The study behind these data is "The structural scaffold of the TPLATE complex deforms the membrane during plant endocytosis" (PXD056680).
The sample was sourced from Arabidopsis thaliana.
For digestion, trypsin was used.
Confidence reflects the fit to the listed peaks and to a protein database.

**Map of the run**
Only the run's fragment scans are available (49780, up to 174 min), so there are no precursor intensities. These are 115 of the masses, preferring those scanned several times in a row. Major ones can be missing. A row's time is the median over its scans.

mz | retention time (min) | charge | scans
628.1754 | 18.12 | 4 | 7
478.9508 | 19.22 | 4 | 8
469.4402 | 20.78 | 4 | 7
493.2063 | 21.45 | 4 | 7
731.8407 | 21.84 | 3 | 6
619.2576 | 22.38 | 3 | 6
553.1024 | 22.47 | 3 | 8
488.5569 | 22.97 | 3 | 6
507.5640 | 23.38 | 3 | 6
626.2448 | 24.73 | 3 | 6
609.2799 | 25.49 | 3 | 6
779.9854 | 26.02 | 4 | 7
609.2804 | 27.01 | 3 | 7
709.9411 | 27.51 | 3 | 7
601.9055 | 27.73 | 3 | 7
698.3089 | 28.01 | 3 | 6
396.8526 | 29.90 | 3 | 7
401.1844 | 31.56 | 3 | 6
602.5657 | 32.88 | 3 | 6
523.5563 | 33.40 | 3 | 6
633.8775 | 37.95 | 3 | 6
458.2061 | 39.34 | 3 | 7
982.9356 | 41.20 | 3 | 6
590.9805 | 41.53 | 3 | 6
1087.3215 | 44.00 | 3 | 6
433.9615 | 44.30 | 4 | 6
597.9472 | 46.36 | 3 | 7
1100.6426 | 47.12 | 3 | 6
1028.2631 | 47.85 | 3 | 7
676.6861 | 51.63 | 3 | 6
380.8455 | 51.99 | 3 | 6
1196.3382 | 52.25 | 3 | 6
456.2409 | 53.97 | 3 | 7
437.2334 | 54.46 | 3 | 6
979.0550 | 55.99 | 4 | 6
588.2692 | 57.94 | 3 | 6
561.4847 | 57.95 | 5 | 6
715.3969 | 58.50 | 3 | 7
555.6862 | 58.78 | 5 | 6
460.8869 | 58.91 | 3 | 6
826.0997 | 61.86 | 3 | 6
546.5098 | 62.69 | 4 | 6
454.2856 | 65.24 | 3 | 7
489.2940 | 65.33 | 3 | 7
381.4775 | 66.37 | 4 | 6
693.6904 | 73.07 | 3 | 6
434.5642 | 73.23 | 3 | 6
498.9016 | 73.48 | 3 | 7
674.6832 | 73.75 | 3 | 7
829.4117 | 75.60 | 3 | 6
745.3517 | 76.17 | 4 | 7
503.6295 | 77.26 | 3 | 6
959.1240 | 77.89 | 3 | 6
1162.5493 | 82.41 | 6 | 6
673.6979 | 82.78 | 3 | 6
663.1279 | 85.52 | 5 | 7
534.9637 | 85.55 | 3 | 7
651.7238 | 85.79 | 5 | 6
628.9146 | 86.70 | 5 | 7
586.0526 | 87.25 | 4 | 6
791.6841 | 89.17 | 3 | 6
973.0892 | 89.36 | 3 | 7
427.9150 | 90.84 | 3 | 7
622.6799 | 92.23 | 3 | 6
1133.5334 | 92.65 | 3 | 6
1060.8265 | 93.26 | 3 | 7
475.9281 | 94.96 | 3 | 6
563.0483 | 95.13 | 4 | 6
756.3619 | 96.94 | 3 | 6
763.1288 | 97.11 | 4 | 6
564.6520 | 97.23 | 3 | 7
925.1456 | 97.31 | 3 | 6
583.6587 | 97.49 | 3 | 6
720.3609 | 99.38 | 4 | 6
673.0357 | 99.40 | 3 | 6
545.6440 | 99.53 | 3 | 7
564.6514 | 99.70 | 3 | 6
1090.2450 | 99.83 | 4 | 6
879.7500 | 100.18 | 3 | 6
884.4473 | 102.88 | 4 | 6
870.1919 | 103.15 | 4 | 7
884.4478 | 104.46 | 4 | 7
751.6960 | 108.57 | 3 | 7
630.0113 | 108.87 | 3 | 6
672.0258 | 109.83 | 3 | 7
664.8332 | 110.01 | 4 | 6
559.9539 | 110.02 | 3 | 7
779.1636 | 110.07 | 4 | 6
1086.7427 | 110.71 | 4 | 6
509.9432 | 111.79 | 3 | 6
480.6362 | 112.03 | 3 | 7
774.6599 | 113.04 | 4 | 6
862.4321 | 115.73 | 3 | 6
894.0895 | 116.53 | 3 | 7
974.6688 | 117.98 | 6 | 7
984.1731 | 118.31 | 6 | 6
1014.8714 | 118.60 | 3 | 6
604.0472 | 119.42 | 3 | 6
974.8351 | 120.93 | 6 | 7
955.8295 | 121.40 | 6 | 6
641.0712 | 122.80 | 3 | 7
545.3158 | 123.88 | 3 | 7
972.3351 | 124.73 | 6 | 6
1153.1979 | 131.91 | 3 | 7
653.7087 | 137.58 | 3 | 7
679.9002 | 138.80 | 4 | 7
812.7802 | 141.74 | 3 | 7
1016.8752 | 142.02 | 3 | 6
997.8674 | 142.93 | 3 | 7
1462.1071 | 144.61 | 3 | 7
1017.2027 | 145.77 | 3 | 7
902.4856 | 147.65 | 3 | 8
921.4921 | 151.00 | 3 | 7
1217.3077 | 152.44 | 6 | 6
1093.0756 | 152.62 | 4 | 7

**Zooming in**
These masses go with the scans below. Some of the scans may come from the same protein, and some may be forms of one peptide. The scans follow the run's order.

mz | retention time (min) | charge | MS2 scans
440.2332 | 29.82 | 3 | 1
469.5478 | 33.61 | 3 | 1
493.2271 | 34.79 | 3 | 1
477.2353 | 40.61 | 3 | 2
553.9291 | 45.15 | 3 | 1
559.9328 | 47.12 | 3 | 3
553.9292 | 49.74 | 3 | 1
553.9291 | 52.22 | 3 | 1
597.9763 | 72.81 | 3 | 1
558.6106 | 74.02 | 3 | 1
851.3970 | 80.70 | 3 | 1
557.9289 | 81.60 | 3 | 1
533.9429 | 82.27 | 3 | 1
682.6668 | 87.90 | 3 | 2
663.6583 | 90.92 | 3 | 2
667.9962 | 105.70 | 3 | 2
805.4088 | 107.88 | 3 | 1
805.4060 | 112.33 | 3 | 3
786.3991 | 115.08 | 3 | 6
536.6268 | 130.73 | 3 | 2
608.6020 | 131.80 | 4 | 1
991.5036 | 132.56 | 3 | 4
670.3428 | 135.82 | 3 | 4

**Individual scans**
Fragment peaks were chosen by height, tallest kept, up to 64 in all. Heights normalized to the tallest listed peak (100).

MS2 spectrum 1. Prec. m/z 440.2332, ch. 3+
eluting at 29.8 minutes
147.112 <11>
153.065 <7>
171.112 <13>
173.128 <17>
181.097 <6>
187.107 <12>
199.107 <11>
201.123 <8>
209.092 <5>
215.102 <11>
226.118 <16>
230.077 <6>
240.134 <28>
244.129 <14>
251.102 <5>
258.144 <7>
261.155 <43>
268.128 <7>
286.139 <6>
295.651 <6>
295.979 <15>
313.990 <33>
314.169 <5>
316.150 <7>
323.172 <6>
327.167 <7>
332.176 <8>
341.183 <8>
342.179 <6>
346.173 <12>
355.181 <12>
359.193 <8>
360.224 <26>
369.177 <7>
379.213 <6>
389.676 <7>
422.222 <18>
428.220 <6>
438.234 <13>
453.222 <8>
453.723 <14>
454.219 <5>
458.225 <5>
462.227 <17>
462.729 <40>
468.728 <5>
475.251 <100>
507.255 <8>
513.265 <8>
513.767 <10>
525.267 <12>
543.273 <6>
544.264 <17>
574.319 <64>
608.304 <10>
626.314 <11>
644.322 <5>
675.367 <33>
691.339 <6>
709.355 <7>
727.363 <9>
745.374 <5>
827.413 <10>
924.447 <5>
What each peak is: 475.251: y4, 574.319: y5, 261.155: y2, 675.367: y6, 240.134: b2-H2O, 360.224: y3, 173.128: internal-TV-CO, 244.129: y2-NH3, 438.234: b4-H2O, 171.112: internal-PT-CO, 187.107: internal-VD-CO, 525.267: b5-H2O, 626.314: b6-H2O, 199.107: internal-PT, 215.102: internal-VD, 147.112: y1, 827.413: b8-NH3, 727.363: b7-H2O, 201.123: internal-TV, 316.150: internal-TVD, 268.128: internal-PTS-H2O, 258.144: b2, 286.139: internal-PTS, 181.097: internal-PT-H2O, 543.273: b5, 314.169: internal-VDV, 745.374: b7, 458.225: y4-NH3, 644.322: b6
Plausible peptides: {"EKPTSTTVDVNK": "99%"}
Source protein: Transducin/WD40 repeat-like superfamily protein (AN1_LOCUS15418, A0A654FHP1)

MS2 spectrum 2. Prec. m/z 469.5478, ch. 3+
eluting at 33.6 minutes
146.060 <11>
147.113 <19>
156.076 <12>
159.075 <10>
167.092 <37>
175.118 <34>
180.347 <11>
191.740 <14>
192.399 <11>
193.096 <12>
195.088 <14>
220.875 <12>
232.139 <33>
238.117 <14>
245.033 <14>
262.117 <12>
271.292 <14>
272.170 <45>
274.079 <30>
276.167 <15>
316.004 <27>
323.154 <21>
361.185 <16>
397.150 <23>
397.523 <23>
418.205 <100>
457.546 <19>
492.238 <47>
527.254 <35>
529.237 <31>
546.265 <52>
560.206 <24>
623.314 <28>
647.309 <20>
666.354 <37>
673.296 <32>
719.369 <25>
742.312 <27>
What each peak is: 418.205: y4, 546.265: y5, 167.092: internal-GH-CO, 175.118: y1, 232.139: y2, 673.296: b6, 529.237: y5-NH3, 742.312: b7-H2O, 560.206: b5, 397.150: b4, 647.309: y6, 361.185: y3, 195.088: internal-GH
Plausible peptides: {"SDGHYISTQGEGR": "99%"}
Source protein: Transducin/WD40 repeat-like superfamily protein (AN1_LOCUS15418, A0A654FHP1)

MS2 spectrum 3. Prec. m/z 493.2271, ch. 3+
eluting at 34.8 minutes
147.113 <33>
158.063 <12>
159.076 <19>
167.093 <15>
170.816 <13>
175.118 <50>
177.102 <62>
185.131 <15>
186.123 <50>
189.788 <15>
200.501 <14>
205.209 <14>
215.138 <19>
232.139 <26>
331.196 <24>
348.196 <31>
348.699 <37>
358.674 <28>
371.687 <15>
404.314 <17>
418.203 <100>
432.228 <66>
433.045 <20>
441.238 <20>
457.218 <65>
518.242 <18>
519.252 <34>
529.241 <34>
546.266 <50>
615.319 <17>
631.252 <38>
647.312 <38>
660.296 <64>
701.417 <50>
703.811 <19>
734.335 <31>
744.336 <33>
Relative to scan 2, the neutral mass is about 71.04 Da heavier. Recurring here: that scan's y1, y2, y4, y5 and y6. Shifted by that mass: that scan's b5 to 631.252 (b6 here), b6 to 744.336 (b7 here).
What each peak is: 418.203: y4, 660.296: y12^2, 546.266: y5, 175.118: y1, 631.252: b6, 647.312: y6, 529.241: y5-NH3, 744.336: b7, 734.335: y7, 358.674: y7-H2O^2, 232.139: y2, 703.811: y13^2, 159.076: b2
Plausible peptides: {"ASDGHYISTQGEGR": "99%"}
Source protein: Transducin/WD40 repeat-like superfamily protein (AN1_LOCUS15418, A0A654FHP1)

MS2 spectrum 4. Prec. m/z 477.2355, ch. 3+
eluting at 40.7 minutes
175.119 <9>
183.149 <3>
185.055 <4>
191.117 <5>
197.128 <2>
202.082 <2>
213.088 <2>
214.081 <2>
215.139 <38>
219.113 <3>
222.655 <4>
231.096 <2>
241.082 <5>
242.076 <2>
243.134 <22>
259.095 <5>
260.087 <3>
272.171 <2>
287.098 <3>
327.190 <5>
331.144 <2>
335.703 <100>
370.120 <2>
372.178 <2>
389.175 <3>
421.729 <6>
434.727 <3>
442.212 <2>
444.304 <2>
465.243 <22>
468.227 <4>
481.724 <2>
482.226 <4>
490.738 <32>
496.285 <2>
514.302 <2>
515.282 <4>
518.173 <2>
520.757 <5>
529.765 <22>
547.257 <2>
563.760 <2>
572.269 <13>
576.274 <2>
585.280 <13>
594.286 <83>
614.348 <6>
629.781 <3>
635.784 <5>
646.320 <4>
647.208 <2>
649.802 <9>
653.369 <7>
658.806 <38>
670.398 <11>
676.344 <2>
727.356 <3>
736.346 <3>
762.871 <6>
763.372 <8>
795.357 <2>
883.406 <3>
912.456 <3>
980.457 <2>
What each peak is: 335.703: y5^2, 594.286: y10^2, 658.806: y11^2, 215.139: a2, 243.134: b2, 529.765: y9^2, 465.243: y8^2, 585.280: y10-H2O^2, 670.398: y5, 649.802: y11-H2O^2, 175.119: y1, 653.369: y5-NH3, 421.729: y7^2, 327.190: y5-NH3^2, 520.757: y9-H2O^2, 222.655: y3^2, 260.087: internal-SGD, 912.456: y8-NH3, 444.304: y3, 372.178: b3, 496.285: internal-PELR, 242.076: internal-SGD-H2O, 213.088: internal-DP
Plausible peptides: {"LEEESGDPELRR": "99%"}
Source protein: Transducin/WD40 repeat-like superfamily protein (AN1_LOCUS15418, A0A654FHP1)

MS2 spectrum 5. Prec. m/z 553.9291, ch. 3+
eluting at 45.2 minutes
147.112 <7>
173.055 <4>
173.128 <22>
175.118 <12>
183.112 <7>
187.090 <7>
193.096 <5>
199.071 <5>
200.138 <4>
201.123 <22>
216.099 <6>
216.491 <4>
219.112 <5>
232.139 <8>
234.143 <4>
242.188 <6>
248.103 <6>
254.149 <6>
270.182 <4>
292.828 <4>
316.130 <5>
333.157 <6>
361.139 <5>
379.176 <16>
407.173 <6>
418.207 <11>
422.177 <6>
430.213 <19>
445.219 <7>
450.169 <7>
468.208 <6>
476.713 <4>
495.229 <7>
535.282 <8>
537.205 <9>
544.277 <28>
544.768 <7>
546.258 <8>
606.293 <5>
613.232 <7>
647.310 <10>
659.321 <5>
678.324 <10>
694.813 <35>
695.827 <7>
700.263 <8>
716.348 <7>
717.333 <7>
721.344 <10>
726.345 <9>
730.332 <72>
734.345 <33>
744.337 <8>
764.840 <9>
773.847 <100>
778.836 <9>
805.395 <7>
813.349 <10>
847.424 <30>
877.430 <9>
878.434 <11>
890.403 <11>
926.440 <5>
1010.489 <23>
Against scan 3, the neutral mass is about 182.11 Da heavier. Shared peaks include scan 3's y1, y2, y4, y5, y6 and y7. Shifted by that mass: scan 3's b6 to 813.349 (b8 here), b7 to 926.440 (b9 here).
What each peak is: 773.847: y15^2, 730.332: y14^2, 694.813: y13^2, 734.345: y7, 847.424: y8, 1010.489: y9, 201.123: b2, 173.128: a2, 175.118: y1, 418.207: y4, 647.310: y6, 813.349: b8, 764.840: y15-H2O^2, 232.139: y2, 546.258: y5, 183.112: b2-H2O, 495.229: b6-H2O, 407.173: b8^2, 254.149: b3-H2O, 926.440: b9
Plausible peptides: {"LSASD(-h2o)GHYISTQGEGR": "65%", "LSAS(-h2o)DGHYISTQGEGR": "25%"}
Source protein: Transducin/WD40 repeat-like superfamily protein (AN1_LOCUS15418, A0A654FHP1)

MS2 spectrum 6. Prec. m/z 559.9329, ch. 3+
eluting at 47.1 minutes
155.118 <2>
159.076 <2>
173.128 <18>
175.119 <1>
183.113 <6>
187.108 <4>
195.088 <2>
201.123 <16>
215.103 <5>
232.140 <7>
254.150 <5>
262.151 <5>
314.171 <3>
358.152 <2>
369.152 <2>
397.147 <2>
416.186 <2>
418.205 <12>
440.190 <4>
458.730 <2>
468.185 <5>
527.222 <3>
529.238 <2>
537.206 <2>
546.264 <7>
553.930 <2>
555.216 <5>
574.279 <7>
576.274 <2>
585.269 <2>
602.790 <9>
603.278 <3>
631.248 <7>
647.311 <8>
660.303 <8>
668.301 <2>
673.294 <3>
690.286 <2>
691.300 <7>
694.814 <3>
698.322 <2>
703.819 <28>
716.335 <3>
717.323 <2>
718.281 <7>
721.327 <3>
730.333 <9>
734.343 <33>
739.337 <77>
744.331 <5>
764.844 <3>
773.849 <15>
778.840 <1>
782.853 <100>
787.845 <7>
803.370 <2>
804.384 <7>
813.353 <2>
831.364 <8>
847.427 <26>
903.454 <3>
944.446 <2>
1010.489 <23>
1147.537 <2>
Relative to scan 3, this peptide measures about 200.12 Da heavier. The peaks in common include that scan's y1, y2, y4, y5, y6, y7, y12^2 and y13^2. Shifted by that mass: that scan's b6 to 831.364 (b8 here), b7 to 944.446 (b9 here).
What each peak is: 782.853: y15^2, 739.337: y14^2, 734.343: y7, 703.819: y13^2, 847.427: y8, 1010.489: y9, 173.128: a2, 201.123: b2, 773.849: y15-H2O^2, 418.205: y4, 602.790: y11^2, 730.333: y14-H2O^2, 831.364: b8, 647.311: y6, 660.303: y12^2, 574.279: y10^2, 546.264: y5, 232.140: y2, 183.113: b2-H2O, 254.150: b3-H2O, 694.814: y13-H2O^2, 716.335: y7-H2O, 397.147: internal-SDGH, 813.353: b8-H2O, 529.238: y5-NH3, 803.370: a8, 195.088: internal-GH, 416.186: b8^2, 668.301: b7, 553.930: p-H2O^3, 159.076: internal-SA, 358.152: internal-GHY, 717.323: y7-NH3, 944.446: b9, 175.119: y1
Plausible peptides: {"LSASDGHYISTQGEGR": "99%"}
Source protein: Transducin/WD40 repeat-like superfamily protein (AN1_LOCUS15418, A0A654FHP1)

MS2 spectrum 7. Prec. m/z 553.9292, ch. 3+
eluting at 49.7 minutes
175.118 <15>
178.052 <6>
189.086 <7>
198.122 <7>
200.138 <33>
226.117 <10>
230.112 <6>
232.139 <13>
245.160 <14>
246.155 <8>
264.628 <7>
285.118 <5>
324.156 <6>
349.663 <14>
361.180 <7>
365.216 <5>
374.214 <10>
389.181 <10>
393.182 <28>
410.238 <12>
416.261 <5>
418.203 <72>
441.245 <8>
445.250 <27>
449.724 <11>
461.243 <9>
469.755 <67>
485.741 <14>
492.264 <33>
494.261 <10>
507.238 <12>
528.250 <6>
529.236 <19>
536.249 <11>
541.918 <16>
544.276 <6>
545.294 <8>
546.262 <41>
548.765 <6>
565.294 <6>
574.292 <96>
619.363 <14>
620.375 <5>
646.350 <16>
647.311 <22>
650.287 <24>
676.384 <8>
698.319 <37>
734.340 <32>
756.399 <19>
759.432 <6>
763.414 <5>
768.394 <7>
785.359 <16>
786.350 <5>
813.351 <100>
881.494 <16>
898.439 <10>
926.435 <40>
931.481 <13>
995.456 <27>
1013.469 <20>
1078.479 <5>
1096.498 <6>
What each peak is: 813.351: b8, 418.203: y4, 546.262: y5, 926.435: b9, 734.340: y7, 995.456: b10-H2O, 650.287: b7, 647.311: y6, 1013.469: b10, 529.236: y5-NH3, 785.359: a8, 175.118: y1, 232.139: y2, 507.238: b10^2, 898.439: a9, 189.086: internal-ST, 264.628: y5-H2O^2, 361.180: y3, 1096.498: b11-H2O, 230.112: internal-TQ, 324.156: y6^2, 528.250: y5-H2O
Plausible peptides: {"LSASD(-h2o)GHYISTQGEGR": "45%", "LSAS(-h2o)DGHYISTQGEGR": "20%", "LS(-h2o)ASDGHYISTQGEGR": "20%"}
Source protein: Transducin/WD40 repeat-like superfamily protein (AN1_LOCUS15418, A0A654FHP1)

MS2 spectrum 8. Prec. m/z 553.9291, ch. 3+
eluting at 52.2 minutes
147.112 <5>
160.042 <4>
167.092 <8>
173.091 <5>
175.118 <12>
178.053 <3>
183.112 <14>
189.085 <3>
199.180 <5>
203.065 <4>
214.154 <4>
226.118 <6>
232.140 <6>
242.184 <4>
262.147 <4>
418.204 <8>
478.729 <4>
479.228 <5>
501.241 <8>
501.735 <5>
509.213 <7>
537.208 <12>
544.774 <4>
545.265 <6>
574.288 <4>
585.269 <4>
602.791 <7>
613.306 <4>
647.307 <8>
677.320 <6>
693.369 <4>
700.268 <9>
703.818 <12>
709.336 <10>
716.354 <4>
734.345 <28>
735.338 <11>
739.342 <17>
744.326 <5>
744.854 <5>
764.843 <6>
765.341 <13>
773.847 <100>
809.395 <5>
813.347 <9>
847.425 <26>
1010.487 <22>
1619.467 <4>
Compared with scan 6, the neutral mass is about 18.01 Da lighter. The peaks in common include scan 6's y4, y6, y7, y8, y9, y11^2, y13^2 and y14^2. Moved by the same mass, divided by the ion's charge: scan 6's b2 to 183.112, b8 to 813.347, y15^2 to 773.847.
What each peak is: 773.847: y15^2, 734.345: y7, 847.425: y8, 1010.487: y9, 739.342: y14^2, 183.112: b2, 765.341: y15-NH3^2, 703.818: y13^2, 175.118: y1, 813.347: b8, 418.204: y4, 647.307: y6, 501.241: internal-HYIS, 602.791: y11^2, 232.140: y2, 764.843: y15-H2O^2, 203.065: internal-SD, 189.085: internal-ST
Plausible peptides: {"LS(-h2o)ASDGHYISTQGEGR": "90%"}
Source protein: Transducin/WD40 repeat-like superfamily protein (AN1_LOCUS15418, A0A654FHP1)

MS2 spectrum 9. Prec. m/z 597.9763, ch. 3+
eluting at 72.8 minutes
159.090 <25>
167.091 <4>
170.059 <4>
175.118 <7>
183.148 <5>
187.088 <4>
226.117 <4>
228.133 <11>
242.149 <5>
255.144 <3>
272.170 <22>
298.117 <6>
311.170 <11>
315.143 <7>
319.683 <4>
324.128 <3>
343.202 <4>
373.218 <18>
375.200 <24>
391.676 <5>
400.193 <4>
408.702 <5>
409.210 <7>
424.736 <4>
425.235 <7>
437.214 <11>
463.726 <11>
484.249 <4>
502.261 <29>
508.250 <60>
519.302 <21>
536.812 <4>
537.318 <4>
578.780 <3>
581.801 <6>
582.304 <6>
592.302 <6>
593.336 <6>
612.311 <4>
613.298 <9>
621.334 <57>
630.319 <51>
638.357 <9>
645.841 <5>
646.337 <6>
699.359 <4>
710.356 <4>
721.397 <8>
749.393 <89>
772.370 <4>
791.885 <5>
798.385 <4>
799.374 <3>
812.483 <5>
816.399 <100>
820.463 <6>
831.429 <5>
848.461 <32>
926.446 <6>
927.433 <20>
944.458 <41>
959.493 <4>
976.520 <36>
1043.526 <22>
What each peak is: 816.399: y6, 749.393: b6, 508.250: b4, 621.334: b5, 630.319: y5, 944.458: y7, 976.520: b8, 848.461: b7, 502.261: y4, 159.090: immonium W, 375.200: b6^2, 272.170: y2, 1043.526: y8, 927.433: y7-NH3, 373.218: y3, 437.214: b3, 463.726: y7-H2O^2, 311.170: b5^2, 228.133: internal-QV, 613.298: y5-NH3, 721.397: a6, 315.143: internal-QW, 175.118: y1, 593.336: a5, 582.304: b9^2 M+1, 820.463: a7, 581.801: b9^2, 592.302: p-NH3^3, 926.446: y7-H2O, 242.149: internal-LQ, 408.702: y6^2, 831.429: b7-NH3, 424.736: b7^2, 710.356: b11^2, 612.311: y5-H2O, 400.193: y6-NH3^2, 798.385: y6-H2O, 484.249: y4-H2O, 167.091: a1, 959.493: b8-NH3, 799.374: y6-NH3, 255.144: y2-NH3, 324.128: b2
Plausible peptides: {"H(cam)EIALQVQWQETPR": "50%", "HE(cam)IALQVQWQETPR": "15%", "(cam)-HEIALQVQWQETPR": "5%"}
Source protein: Transducin/WD40 repeat-like superfamily protein (AN1_LOCUS15418, A0A654FHP1), if the peptide is right

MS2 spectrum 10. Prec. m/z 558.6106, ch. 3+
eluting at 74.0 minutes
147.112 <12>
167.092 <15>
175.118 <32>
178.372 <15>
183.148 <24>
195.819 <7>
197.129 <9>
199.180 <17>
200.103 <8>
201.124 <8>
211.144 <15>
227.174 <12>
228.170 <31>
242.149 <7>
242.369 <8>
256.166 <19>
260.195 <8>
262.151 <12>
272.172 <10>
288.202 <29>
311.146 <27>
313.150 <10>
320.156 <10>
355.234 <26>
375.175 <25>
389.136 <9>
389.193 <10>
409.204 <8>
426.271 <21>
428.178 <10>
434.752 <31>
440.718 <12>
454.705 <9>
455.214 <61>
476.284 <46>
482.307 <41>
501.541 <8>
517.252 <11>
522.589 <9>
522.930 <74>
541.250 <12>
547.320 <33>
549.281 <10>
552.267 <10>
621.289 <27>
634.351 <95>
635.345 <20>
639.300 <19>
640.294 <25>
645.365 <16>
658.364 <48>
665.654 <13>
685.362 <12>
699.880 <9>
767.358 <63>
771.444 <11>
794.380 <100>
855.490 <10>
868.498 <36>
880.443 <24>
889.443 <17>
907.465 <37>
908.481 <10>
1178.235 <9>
What each peak is: 794.380: y7, 634.351: y6, 767.358: b7, 455.214: b4, 476.284: y4, 907.465: y8, 547.320: y5, 175.118: y1, 621.289: b6-H2O, 183.148: a2, 880.443: b8, 639.300: b6, 211.144: b2, 262.151: y2, 313.150: internal-PSQ, 552.267: b5, 428.178: internal-DPSQ, 201.124: internal-LS, 242.149: internal-QL
Plausible peptides: {"PLEDPSQLC(cam)SATLSR": "99%"}
Source protein: Transducin/WD40 repeat-like superfamily protein (AN1_LOCUS15418, A0A654FHP1)

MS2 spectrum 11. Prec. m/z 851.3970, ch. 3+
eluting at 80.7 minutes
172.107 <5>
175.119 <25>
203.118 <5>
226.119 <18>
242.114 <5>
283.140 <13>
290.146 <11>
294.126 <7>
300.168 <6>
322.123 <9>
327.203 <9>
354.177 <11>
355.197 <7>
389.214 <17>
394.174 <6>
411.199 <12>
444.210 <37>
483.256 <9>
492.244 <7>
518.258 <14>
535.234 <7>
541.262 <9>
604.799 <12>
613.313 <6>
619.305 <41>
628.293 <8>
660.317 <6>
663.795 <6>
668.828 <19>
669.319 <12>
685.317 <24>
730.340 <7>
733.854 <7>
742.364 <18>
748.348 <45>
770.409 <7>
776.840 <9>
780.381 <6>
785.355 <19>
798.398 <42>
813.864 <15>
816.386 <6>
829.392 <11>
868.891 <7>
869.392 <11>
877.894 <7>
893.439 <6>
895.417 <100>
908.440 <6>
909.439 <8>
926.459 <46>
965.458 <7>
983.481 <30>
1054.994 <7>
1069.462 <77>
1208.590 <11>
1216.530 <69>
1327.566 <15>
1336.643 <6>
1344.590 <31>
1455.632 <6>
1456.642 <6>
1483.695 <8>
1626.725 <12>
What each peak is: -
Plausible peptides: unknown

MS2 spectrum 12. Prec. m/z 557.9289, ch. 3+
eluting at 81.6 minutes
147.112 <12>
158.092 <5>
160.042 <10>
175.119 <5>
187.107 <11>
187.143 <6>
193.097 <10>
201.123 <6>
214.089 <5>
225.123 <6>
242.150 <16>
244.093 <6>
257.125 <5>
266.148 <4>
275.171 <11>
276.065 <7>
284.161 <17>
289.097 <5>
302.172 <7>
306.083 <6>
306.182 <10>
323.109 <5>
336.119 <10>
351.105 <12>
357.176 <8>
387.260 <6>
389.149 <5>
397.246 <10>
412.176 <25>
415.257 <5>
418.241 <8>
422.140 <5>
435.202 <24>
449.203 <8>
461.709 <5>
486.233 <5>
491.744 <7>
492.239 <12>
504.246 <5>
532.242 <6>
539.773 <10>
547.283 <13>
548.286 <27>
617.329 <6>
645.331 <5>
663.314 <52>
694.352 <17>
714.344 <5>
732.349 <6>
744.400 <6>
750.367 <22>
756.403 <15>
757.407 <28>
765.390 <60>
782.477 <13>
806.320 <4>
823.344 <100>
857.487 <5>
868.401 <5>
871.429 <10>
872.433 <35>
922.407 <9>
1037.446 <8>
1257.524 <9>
What each peak is: 823.344: y7, 663.314: y6, 548.286: y5, 412.176: y7^2, 435.202: y4, 750.367: b7, 284.161: b3-H2O, 147.112: y1, 275.171: y3, 397.246: b4-H2O, 336.119: internal-GYD, 922.407: y8, 1257.524: y11, 449.203: internal-IGYD, 1037.446: y9, 276.065: internal-C(cam)D, 302.172: b3, 732.349: b7-H2O, 617.329: b6-H2O, 201.123: b2, 387.260: a4, 461.709: y8^2, 415.257: b4, 289.097: internal-C(cam)GA, 389.149: internal-C(cam)DL, 806.320: y7-NH3
Plausible peptides: {"LSTIGYDVC(cam)DLC(cam)GAK": "99%"}
Source protein: Transducin/WD40 repeat-like superfamily protein (AN1_LOCUS15418, A0A654FHP1)

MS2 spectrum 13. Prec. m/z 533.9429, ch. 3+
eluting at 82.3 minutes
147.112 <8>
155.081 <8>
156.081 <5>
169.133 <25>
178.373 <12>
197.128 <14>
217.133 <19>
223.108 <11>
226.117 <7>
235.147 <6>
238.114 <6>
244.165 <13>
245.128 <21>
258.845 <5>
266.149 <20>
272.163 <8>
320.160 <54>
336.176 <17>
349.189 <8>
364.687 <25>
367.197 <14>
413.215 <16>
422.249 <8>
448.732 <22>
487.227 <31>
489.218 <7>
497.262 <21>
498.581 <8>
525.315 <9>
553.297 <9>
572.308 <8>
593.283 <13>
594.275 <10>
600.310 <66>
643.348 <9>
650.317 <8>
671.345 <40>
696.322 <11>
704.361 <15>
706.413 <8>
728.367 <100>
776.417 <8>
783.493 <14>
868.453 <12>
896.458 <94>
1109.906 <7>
What each peak is: 728.367: b7, 896.458: b9, 600.310: b5, 320.160: y3, 671.345: b6, 487.227: b4, 169.133: internal-PV-CO, 364.687: b7^2, 448.732: b9^2, 245.128: internal-PF, 497.262: b10^2, 266.149: internal-PAP, 217.133: internal-PF-CO, 336.176: b6^2, 413.215: b8^2, 704.361: y7, 197.128: internal-PV, 223.108: y2, 643.348: a6, 553.297: internal-PAPVST, 155.081: internal-GP, 226.117: internal-AGP
Plausible peptides: {"(cam)-RSDALAGPAPVSTPFG": "60%", "RSD(cam)ALAGPAPVSTPFG": "10%"}
Source protein: Transducin/WD40 repeat-like superfamily protein (AN1_LOCUS15418, A0A654FHP1), if the peptide is right

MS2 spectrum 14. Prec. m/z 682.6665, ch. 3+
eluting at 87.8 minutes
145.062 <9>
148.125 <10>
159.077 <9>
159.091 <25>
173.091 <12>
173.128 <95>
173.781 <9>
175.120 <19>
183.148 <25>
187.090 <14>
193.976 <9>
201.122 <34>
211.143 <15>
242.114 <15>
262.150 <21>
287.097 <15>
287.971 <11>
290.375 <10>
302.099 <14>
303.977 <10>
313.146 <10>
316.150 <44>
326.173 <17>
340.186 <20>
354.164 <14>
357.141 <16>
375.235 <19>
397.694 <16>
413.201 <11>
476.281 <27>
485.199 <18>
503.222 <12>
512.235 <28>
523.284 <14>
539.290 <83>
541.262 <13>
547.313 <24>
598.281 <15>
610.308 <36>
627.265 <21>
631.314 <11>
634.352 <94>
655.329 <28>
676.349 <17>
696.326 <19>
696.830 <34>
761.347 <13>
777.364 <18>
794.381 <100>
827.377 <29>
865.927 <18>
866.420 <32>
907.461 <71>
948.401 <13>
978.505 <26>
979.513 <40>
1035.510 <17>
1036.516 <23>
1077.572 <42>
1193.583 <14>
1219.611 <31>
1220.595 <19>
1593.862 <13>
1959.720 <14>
Compared with scan 10, the neutral mass is about 372.17 Da heavier. The peaks in common include scan 10's y1, y2, y4, y5, y6, y7 and y8. Shifted by that mass: that scan's b4 to 827.377 (b7 here).
What each peak is: 794.381: y7, 173.128: a2, 634.352: y6, 907.461: y8, 316.150: b3, 610.308: y11^2, 201.122: b2, 1219.611: y11, 827.377: b7, 512.235: internal-PLED(cam), 655.329: b6, 476.281: y4, 183.148: internal-PL-CO, 547.313: y5, 262.150: y2, 340.186: internal-PLE, 696.326: y12^2, 175.120: y1, 375.235: y3, 777.364: y7-NH3, 485.199: internal-D(cam)PSQ, 865.927: y15^2, 326.173: internal-IDP, 1035.510: y9, 397.694: y7^2, 357.141: internal-D(cam)PS, 211.143: internal-PL, 302.099: internal-ED(cam), 173.091: internal-AT, 413.201: b4, 159.077: internal-SA
Plausible peptides: {"SIDPLED(cam)PSQLC(cam)SATLSR": "85%", "SIDPLE(cam)DPSQLC(cam)SATLSR": "5%"}
Source protein: Transducin/WD40 repeat-like superfamily protein (AN1_LOCUS15418, A0A654FHP1)

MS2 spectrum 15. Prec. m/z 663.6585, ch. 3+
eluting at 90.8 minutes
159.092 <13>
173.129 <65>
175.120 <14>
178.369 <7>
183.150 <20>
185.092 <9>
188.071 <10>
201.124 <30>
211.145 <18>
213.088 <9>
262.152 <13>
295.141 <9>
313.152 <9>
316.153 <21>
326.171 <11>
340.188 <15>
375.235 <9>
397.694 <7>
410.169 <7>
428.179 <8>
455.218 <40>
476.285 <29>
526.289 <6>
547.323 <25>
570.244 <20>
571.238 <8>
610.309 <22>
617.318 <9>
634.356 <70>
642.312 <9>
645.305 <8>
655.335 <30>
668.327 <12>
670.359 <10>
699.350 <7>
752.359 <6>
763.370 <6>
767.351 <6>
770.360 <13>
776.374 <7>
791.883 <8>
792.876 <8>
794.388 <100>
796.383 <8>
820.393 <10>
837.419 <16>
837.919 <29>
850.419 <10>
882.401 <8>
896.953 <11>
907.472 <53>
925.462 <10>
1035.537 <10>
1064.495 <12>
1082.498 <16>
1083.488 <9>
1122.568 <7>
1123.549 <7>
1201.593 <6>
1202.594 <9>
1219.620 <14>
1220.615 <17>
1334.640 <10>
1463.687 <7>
Against scan 14, the neutral mass is about 57.02 Da lighter. Shared peaks include that scan's y4, y5, y6, y7, y7^2, y8, y11 and y11^2. Moved by the same mass, divided by the ion's charge: scan 14's b7 to 770.360, y15^2 to 837.419.
What each peak is: 794.388: y7, 634.356: y6, 173.129: a2, 907.472: y8, 455.218: internal-DPLE, 201.124: b2, 655.335: b6, 476.285: y4, 837.919: y15^2 M+1, 547.323: y5, 610.309: y11^2, 316.153: b3, 183.150: internal-PL-CO, 211.145: internal-PL, 1220.615: y11 M+1, 837.419: y15^2, 1082.498: b10, 340.188: internal-PLE, 175.120: y1, 1219.620: y11, 262.152: y2, 770.360: b7, 1064.495: b10-H2O, 326.171: internal-IDP, 1035.537: y9, 1334.640: y12, 375.235: y3, 1202.594: y11-NH3, 185.092: internal-PS, 213.088: internal-DP, 313.152: internal-PSQ, 295.141: internal-PSQ-H2O, 428.179: internal-DPSQ, 1122.568: y10, 776.374: y7-H2O, 397.694: y7^2, 1463.687: y13, 526.289: b5, 1201.593: y11-H2O, 752.359: b7-H2O
Plausible peptides: {"SIDPLEDPSQLC(cam)SATLSR": "99%"}
Source protein: Transducin/WD40 repeat-like superfamily protein (AN1_LOCUS15418, A0A654FHP1)

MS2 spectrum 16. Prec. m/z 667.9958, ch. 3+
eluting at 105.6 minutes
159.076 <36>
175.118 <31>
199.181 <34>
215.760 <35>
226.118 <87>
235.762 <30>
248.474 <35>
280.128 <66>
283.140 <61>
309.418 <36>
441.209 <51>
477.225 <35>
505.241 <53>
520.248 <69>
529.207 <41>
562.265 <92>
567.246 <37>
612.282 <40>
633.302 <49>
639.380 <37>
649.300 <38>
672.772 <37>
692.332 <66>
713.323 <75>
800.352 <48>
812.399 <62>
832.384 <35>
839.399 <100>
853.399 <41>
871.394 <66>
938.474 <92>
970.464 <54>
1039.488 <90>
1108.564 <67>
What each peak is: 562.265: y5, 1039.488: b11-H2O, 226.118: internal-AGP, 871.394: b9, 280.128: y2, 283.140: internal-GPQ, 970.464: b10, 505.241: y4, 633.302: y6, 800.352: b8, 529.207: internal-PVC(cam)GD, 853.399: b9-H2O, 159.076: b2, 832.384: y8
Plausible peptides: {"SAPVC(cam)GDLAVSLAQAGPQFN": "90%"}
Source protein: Transducin/WD40 repeat-like superfamily protein (AN1_LOCUS15418, A0A654FHP1)

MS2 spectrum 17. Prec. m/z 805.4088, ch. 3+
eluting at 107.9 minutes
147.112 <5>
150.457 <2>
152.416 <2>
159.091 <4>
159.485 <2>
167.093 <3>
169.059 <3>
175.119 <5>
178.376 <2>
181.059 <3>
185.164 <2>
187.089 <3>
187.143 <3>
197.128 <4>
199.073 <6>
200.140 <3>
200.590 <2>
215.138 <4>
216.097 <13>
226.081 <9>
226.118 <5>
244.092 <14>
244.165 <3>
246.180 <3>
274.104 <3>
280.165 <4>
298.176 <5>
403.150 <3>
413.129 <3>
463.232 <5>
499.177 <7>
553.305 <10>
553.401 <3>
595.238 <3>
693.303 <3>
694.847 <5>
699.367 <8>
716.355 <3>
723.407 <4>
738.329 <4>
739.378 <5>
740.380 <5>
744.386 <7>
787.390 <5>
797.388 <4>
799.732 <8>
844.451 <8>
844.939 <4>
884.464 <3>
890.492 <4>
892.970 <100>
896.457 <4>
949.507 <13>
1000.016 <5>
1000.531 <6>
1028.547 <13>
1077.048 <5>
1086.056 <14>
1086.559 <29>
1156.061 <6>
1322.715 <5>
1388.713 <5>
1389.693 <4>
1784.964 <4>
What each peak is: 892.970: y16^2, 1086.559: y20^2 M+1, 244.092: b2, 1086.056: y20^2, 949.507: y17^2, 216.097: a2, 1028.547: y19^2, 226.081: b2-H2O, 844.451: y15^2, 799.732: p-NH3^3, 499.177: b5-H2O, 744.386: y13^2, 1077.048: y20-H2O^2, 298.176: internal-IPS, 739.378: y6, 463.232: y4, 147.112: y1, 694.847: y12^2, 1388.713: y12, 215.138: internal-TI, 280.165: internal-IPS-H2O, 197.128: internal-TI-H2O, 884.464: y16-NH3^2, 187.143: internal-TI-CO, 274.104: internal-DGT, 246.180: y2
Plausible peptides: {"NEDGTIPSIVADH(cam)IGVYLGC(cam)VK": "65%", "NEDGTIPSIVAD(cam)HIGVYLGC(cam)VK": "10%"}
Source protein: Transducin/WD40 repeat-like superfamily protein (AN1_LOCUS15418, A0A654FHP1), if the peptide is right

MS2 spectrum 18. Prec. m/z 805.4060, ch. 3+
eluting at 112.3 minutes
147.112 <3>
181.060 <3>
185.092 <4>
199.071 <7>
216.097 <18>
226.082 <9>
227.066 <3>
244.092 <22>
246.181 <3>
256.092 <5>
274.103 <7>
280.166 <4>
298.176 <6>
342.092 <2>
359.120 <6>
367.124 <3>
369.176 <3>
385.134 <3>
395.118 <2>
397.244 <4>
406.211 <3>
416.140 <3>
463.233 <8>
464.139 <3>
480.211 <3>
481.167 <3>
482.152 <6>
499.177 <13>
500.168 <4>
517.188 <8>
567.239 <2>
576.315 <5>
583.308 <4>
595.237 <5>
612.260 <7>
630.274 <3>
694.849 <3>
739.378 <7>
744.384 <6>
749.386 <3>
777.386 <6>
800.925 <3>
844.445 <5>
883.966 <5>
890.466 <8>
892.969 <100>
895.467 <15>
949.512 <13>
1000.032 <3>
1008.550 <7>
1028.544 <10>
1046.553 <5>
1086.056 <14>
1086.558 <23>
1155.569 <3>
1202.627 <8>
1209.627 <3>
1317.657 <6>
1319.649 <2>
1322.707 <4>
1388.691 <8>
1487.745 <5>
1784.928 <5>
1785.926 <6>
What each peak is: 892.969: y16^2, 1086.558: y20^2 M+1, 244.092: b2, 216.097: a2, 895.467: y8, 1086.056: y20^2, 949.512: y17^2, 499.177: b5-H2O, 1028.544: y19^2, 226.082: b2-H2O, 517.188: b5, 463.233: y4, 1388.691: y12, 1202.627: y10, 1008.550: y9, 274.103: internal-DGT, 612.260: b6-H2O, 739.378: y6, 359.120: b3, 1785.926: y16 M+1, 298.176: internal-IPS, 1317.657: y11, 744.384: y13^2, 883.966: y16-H2O^2, 844.445: y15^2, 576.315: y5, 1784.928: y16, 256.092: internal-DGT-H2O, 583.308: internal-PSIVAD, 280.166: internal-IPS-H2O, 185.092: internal-PS, 397.244: internal-PSIV, 227.066: b2-NH3, 246.181: y2, 694.849: y12^2, 147.112: y1, 800.925: y14^2, 630.274: b6, 1000.032: y18^2, 416.140: b4, 406.211: y3, 342.092: b3-NH3
Plausible peptides: {"NEDGTIPSIVADH(cam)IGVYLGC(cam)VK": "90%"}
Source protein: Transducin/WD40 repeat-like superfamily protein (AN1_LOCUS15418, A0A654FHP1)

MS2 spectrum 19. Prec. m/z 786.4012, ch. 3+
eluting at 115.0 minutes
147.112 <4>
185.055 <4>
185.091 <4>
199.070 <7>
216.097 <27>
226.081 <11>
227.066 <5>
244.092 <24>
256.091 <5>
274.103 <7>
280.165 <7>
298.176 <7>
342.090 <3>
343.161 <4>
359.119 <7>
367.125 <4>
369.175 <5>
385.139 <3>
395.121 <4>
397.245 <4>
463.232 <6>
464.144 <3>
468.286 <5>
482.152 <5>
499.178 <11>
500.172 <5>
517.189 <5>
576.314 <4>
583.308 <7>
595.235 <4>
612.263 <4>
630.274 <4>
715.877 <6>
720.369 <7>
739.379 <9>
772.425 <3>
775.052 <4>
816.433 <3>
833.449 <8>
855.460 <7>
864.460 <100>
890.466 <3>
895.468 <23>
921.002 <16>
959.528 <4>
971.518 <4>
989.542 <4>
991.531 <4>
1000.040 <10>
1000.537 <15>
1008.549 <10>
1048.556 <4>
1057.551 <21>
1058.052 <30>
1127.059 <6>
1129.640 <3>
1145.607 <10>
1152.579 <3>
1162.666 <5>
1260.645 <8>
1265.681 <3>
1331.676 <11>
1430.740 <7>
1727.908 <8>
Against scan 18, this peptide measures about 57.01 Da lighter. Shared peaks include scan 18's b5, b6, y1, y4, y5, y6, y8 and y9. Shifted by that mass, divided by the ion's charge: scan 18's y10 to 1145.607, y11 to 1260.645, y12 to 1331.676, y13^2 to 715.877, y14^2 to 772.425.
What each peak is: 864.460: y16^2, 1058.052: y20^2 M+1, 216.097: a2, 244.092: b2, 895.468: y8, 1057.551: y20^2, 921.002: y17^2, 1000.537: y19^2 M+1, 499.178: b5-H2O, 226.081: b2-H2O, 1331.676: y12, 1008.549: y9, 1145.607: y10, 1000.040: y19^2, 739.379: y6, 1727.908: y16, 1260.645: y11, 1430.740: y13, 274.103: internal-DGT, 298.176: internal-IPS, 359.119: b3, 280.165: internal-IPS-H2O, 855.460: y16-H2O^2, 583.308: internal-PSIVAD, 715.877: y13^2, 463.232: y4, 256.091: internal-DGT-H2O, 227.066: b2-NH3, 517.189: b5, 576.314: y5, 612.263: b6-H2O, 971.518: y18^2, 185.091: internal-PS, 397.245: internal-PSIV, 991.531: y9-NH3, 630.274: b6, 1048.556: y20-H2O^2, 147.112: y1, 772.425: y14^2, 342.090: b3-NH3
Plausible peptides: {"NEDGTIPSIVADHIGVYLGC(cam)VK": "99%"}
Source protein: Transducin/WD40 repeat-like superfamily protein (AN1_LOCUS15418, A0A654FHP1)

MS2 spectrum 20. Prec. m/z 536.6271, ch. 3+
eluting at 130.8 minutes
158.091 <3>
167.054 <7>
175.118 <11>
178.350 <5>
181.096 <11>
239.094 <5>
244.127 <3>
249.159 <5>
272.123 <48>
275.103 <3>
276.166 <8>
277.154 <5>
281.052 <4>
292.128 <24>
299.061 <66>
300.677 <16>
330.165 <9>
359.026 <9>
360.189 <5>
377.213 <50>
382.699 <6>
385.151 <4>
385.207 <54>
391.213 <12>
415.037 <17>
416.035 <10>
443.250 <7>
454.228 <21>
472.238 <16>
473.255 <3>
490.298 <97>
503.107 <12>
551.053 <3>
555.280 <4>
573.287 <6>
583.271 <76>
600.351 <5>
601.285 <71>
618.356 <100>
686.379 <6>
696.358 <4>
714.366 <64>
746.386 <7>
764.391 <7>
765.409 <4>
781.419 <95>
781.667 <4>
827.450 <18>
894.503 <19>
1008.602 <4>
What each peak is: 618.356: y5, 490.298: y4, 781.419: y6, 583.271: b5-H2O, 601.285: b5, 714.366: b6, 385.207: b3, 377.213: y3, 272.123: b2, 292.128: internal-YQ, 454.228: b4-H2O, 894.503: y7, 827.450: b7, 472.238: b4, 300.677: y5-H2O^2, 391.213: y6^2, 175.118: y1, 330.165: internal-LSE, 276.166: y2, 443.250: internal-LSEI, 764.391: y6-NH3, 382.699: y6-NH3^2, 573.287: a5, 249.159: internal-LY-CO, 600.351: y5-H2O, 277.154: internal-LY, 360.189: y3-NH3, 696.358: b6-H2O, 158.091: y1-NH3, 244.127: a2
Plausible peptides: {"(cam)-VDLSEILYQITTR": "75%"}
Source protein: Transducin/WD40 repeat-like superfamily protein (AN1_LOCUS15418, A0A654FHP1), if the peptide is right

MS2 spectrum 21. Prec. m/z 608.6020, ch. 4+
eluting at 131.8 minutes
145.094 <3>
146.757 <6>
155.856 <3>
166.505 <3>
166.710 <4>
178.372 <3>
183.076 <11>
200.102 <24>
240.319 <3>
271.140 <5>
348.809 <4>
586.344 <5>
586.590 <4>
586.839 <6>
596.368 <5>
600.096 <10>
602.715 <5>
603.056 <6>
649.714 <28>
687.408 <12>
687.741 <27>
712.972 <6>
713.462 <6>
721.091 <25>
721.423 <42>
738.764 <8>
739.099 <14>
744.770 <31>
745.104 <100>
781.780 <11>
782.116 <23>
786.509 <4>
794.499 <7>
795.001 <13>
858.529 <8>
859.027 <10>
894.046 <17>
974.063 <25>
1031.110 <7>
What each peak is: 721.423: y18^3 M+1, 744.770: y19^3, 649.714: y16^3, 687.741: y17^3 M+1, 974.063: y16^2, 721.091: y18^3, 200.102: b2, 894.046: y15^2, 795.001: y13^2 M+1, 687.408: y17^3, 183.076: b2-NH3, 859.027: y14^2 M+1, 858.529: y14^2, 794.499: y13^2, 712.972: y12^2, 596.368: y15^3, 271.140: b3
Plausible peptides: {"AQATIC(cam)AQYKIAVTLLREILR": "90%"}
Source protein: Transducin/WD40 repeat-like superfamily protein (AN1_LOCUS15418, A0A654FHP1)

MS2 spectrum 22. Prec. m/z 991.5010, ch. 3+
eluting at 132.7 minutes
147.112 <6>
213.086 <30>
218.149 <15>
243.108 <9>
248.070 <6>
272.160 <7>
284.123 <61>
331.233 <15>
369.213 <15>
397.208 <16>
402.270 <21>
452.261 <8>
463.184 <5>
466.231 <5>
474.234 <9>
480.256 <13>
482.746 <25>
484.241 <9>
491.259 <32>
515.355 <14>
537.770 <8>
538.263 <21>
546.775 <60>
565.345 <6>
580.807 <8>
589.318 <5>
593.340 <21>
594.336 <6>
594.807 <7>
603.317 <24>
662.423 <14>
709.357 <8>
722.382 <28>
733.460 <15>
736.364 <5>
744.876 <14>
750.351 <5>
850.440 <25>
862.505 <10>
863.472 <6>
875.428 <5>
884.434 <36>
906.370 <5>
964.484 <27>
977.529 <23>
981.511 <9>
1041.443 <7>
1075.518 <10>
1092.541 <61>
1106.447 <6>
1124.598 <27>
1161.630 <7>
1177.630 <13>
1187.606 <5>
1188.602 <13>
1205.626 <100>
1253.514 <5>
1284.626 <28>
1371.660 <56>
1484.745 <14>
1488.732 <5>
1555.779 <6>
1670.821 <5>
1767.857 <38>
What each peak is: 1205.626: b11, 1092.541: b10, 284.123: internal-PDA, 546.775: b10^2, 1371.660: y12, 1767.857: y16, 884.434: y16^2, 213.086: internal-PD, 722.382: b7, 1284.626: y11, 964.484: b9, 1124.598: y10, 482.746: b9^2, 850.440: b8, 603.317: b11^2, 977.529: y9, 538.263: b10-NH3^2, 593.340: b6, 402.270: y4, 397.208: internal-LPDA, 218.149: y2, 331.233: y3, 733.460: y7, 1484.745: y13, 744.876: b14^2, 515.355: y5, 662.423: y6, 480.256: b5, 1188.602: b11-NH3, 1177.630: a11, 862.505: y8, 1075.518: b10-NH3, 243.108: internal-QN, 484.241: internal-PDALS, 474.234: b9-NH3^2, 537.770: b10-H2O^2, 709.357: b13^2, 452.261: a5, 272.160: b3, 594.807: b11-NH3^2, 147.112: y1, 248.070: internal-SC(cam), 565.345: a6, 1555.779: y14, 1488.732: b14, 1187.606: b11-H2O, 736.364: b14-NH3^2, 1670.821: y15, 463.184: internal-FDEA, 875.428: y16-H2O^2
Plausible peptides: {"TGLAHLEQNQLPDALSC(cam)FDEAFLALAK": "99%"}
Source protein: Transducin/WD40 repeat-like superfamily protein (AN1_LOCUS15418, A0A654FHP1)

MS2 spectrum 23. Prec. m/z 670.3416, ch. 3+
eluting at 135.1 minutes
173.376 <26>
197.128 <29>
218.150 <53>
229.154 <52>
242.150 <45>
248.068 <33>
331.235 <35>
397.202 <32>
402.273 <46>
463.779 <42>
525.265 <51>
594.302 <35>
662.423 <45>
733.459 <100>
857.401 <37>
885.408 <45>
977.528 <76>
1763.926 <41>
Compared with scan 22, the neutral mass is about 963.48 Da lighter. Shared peaks include that scan's y2, y3, y4, y6, y7 and y9. Shifted by that mass: scan 22's b11 to 242.150 (b2 here), b14 to 525.265 (b5 here).
What each peak is: 733.459: y7, 977.528: y9, 218.150: y2, 525.265: b5, 402.273: y4, 885.408: b8, 242.150: b2, 662.423: y6, 331.235: y3, 248.068: internal-SC(cam)
Plausible peptides: {"QLPDALSC(cam)FDEAFLALAK": "99%"}
Source protein: Transducin/WD40 repeat-like superfamily protein (AN1_LOCUS15418, A0A654FHP1)

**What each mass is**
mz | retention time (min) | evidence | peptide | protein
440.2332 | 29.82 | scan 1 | EKPTSTTVDVNK | Transducin/WD40 repeat-like superfamily protein (A0A654FHP1)
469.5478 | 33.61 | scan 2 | SDGHYISTQGEGR | Transducin/WD40 repeat-like superfamily protein (A0A654FHP1)
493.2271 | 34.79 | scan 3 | ASDGHYISTQGEGR | Transducin/WD40 repeat-like superfamily protein (A0A654FHP1)
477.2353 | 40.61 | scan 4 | LEEESGDPELRR | Transducin/WD40 repeat-like superfamily protein (A0A654FHP1)
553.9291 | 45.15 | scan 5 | LSASD(-h2o)GHYISTQGEGR (site uncertain) | Transducin/WD40 repeat-like superfamily protein (A0A654FHP1)
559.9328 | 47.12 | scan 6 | LSASDGHYISTQGEGR | Transducin/WD40 repeat-like superfamily protein (A0A654FHP1)
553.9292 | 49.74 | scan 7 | LSASD(-h2o)GHYISTQGEGR (site uncertain) | Transducin/WD40 repeat-like superfamily protein (A0A654FHP1)
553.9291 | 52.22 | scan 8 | LS(-h2o)ASDGHYISTQGEGR | Transducin/WD40 repeat-like superfamily protein (A0A654FHP1)
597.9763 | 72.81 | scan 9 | H(cam)EIALQVQWQETPR (uncertain) | Transducin/WD40 repeat-like superfamily protein (A0A654FHP1), if the peptide is right
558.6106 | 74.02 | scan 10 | PLEDPSQLC(cam)SATLSR | Transducin/WD40 repeat-like superfamily protein (A0A654FHP1)
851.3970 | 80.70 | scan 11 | not assigned | -
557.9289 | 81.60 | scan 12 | LSTIGYDVC(cam)DLC(cam)GAK | Transducin/WD40 repeat-like superfamily protein (A0A654FHP1)
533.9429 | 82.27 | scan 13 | (cam)-RSDALAGPAPVSTPFG (uncertain) | Transducin/WD40 repeat-like superfamily protein (A0A654FHP1), if the peptide is right
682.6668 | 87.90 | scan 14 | SIDPLED(cam)PSQLC(cam)SATLSR (site uncertain) | Transducin/WD40 repeat-like superfamily protein (A0A654FHP1)
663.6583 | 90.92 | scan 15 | SIDPLEDPSQLC(cam)SATLSR | Transducin/WD40 repeat-like superfamily protein (A0A654FHP1)
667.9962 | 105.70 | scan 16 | SAPVC(cam)GDLAVSLAQAGPQFN | Transducin/WD40 repeat-like superfamily protein (A0A654FHP1)
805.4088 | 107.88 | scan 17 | NEDGTIPSIVADH(cam)IGVYLGC(cam)VK (uncertain) | Transducin/WD40 repeat-like superfamily protein (A0A654FHP1), if the peptide is right
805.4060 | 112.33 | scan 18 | NEDGTIPSIVADH(cam)IGVYLGC(cam)VK | Transducin/WD40 repeat-like superfamily protein (A0A654FHP1)
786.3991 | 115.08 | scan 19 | NEDGTIPSIVADHIGVYLGC(cam)VK | Transducin/WD40 repeat-like superfamily protein (A0A654FHP1)
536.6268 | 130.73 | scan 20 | (cam)-VDLSEILYQITTR (uncertain) | Transducin/WD40 repeat-like superfamily protein (A0A654FHP1), if the peptide is right
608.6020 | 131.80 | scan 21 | AQATIC(cam)AQYKIAVTLLREILR | Transducin/WD40 repeat-like superfamily protein (A0A654FHP1)
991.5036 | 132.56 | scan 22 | TGLAHLEQNQLPDALSC(cam)FDEAFLALAK | Transducin/WD40 repeat-like superfamily protein (A0A654FHP1)
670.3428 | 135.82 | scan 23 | QLPDALSC(cam)FDEAFLALAK | Transducin/WD40 repeat-like superfamily protein (A0A654FHP1)

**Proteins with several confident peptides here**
- Scans 1, 2, 3, 4, 5, 6, 7, 8, 10, 12, 14, 15, 16, 18, 19, 21, 22 and 23: 13 peptides of Transducin/WD40 repeat-like superfamily protein (AN1_LOCUS15418, A0A654FHP1). These scans cover residues 655-670, 826-845, 938-949, 1013-1034, 1129-1140, 1374-1400, 1410-1430 and 1518-1550 of its 1584 residues. Scans 9, 13, 17 and 20 may belong here too.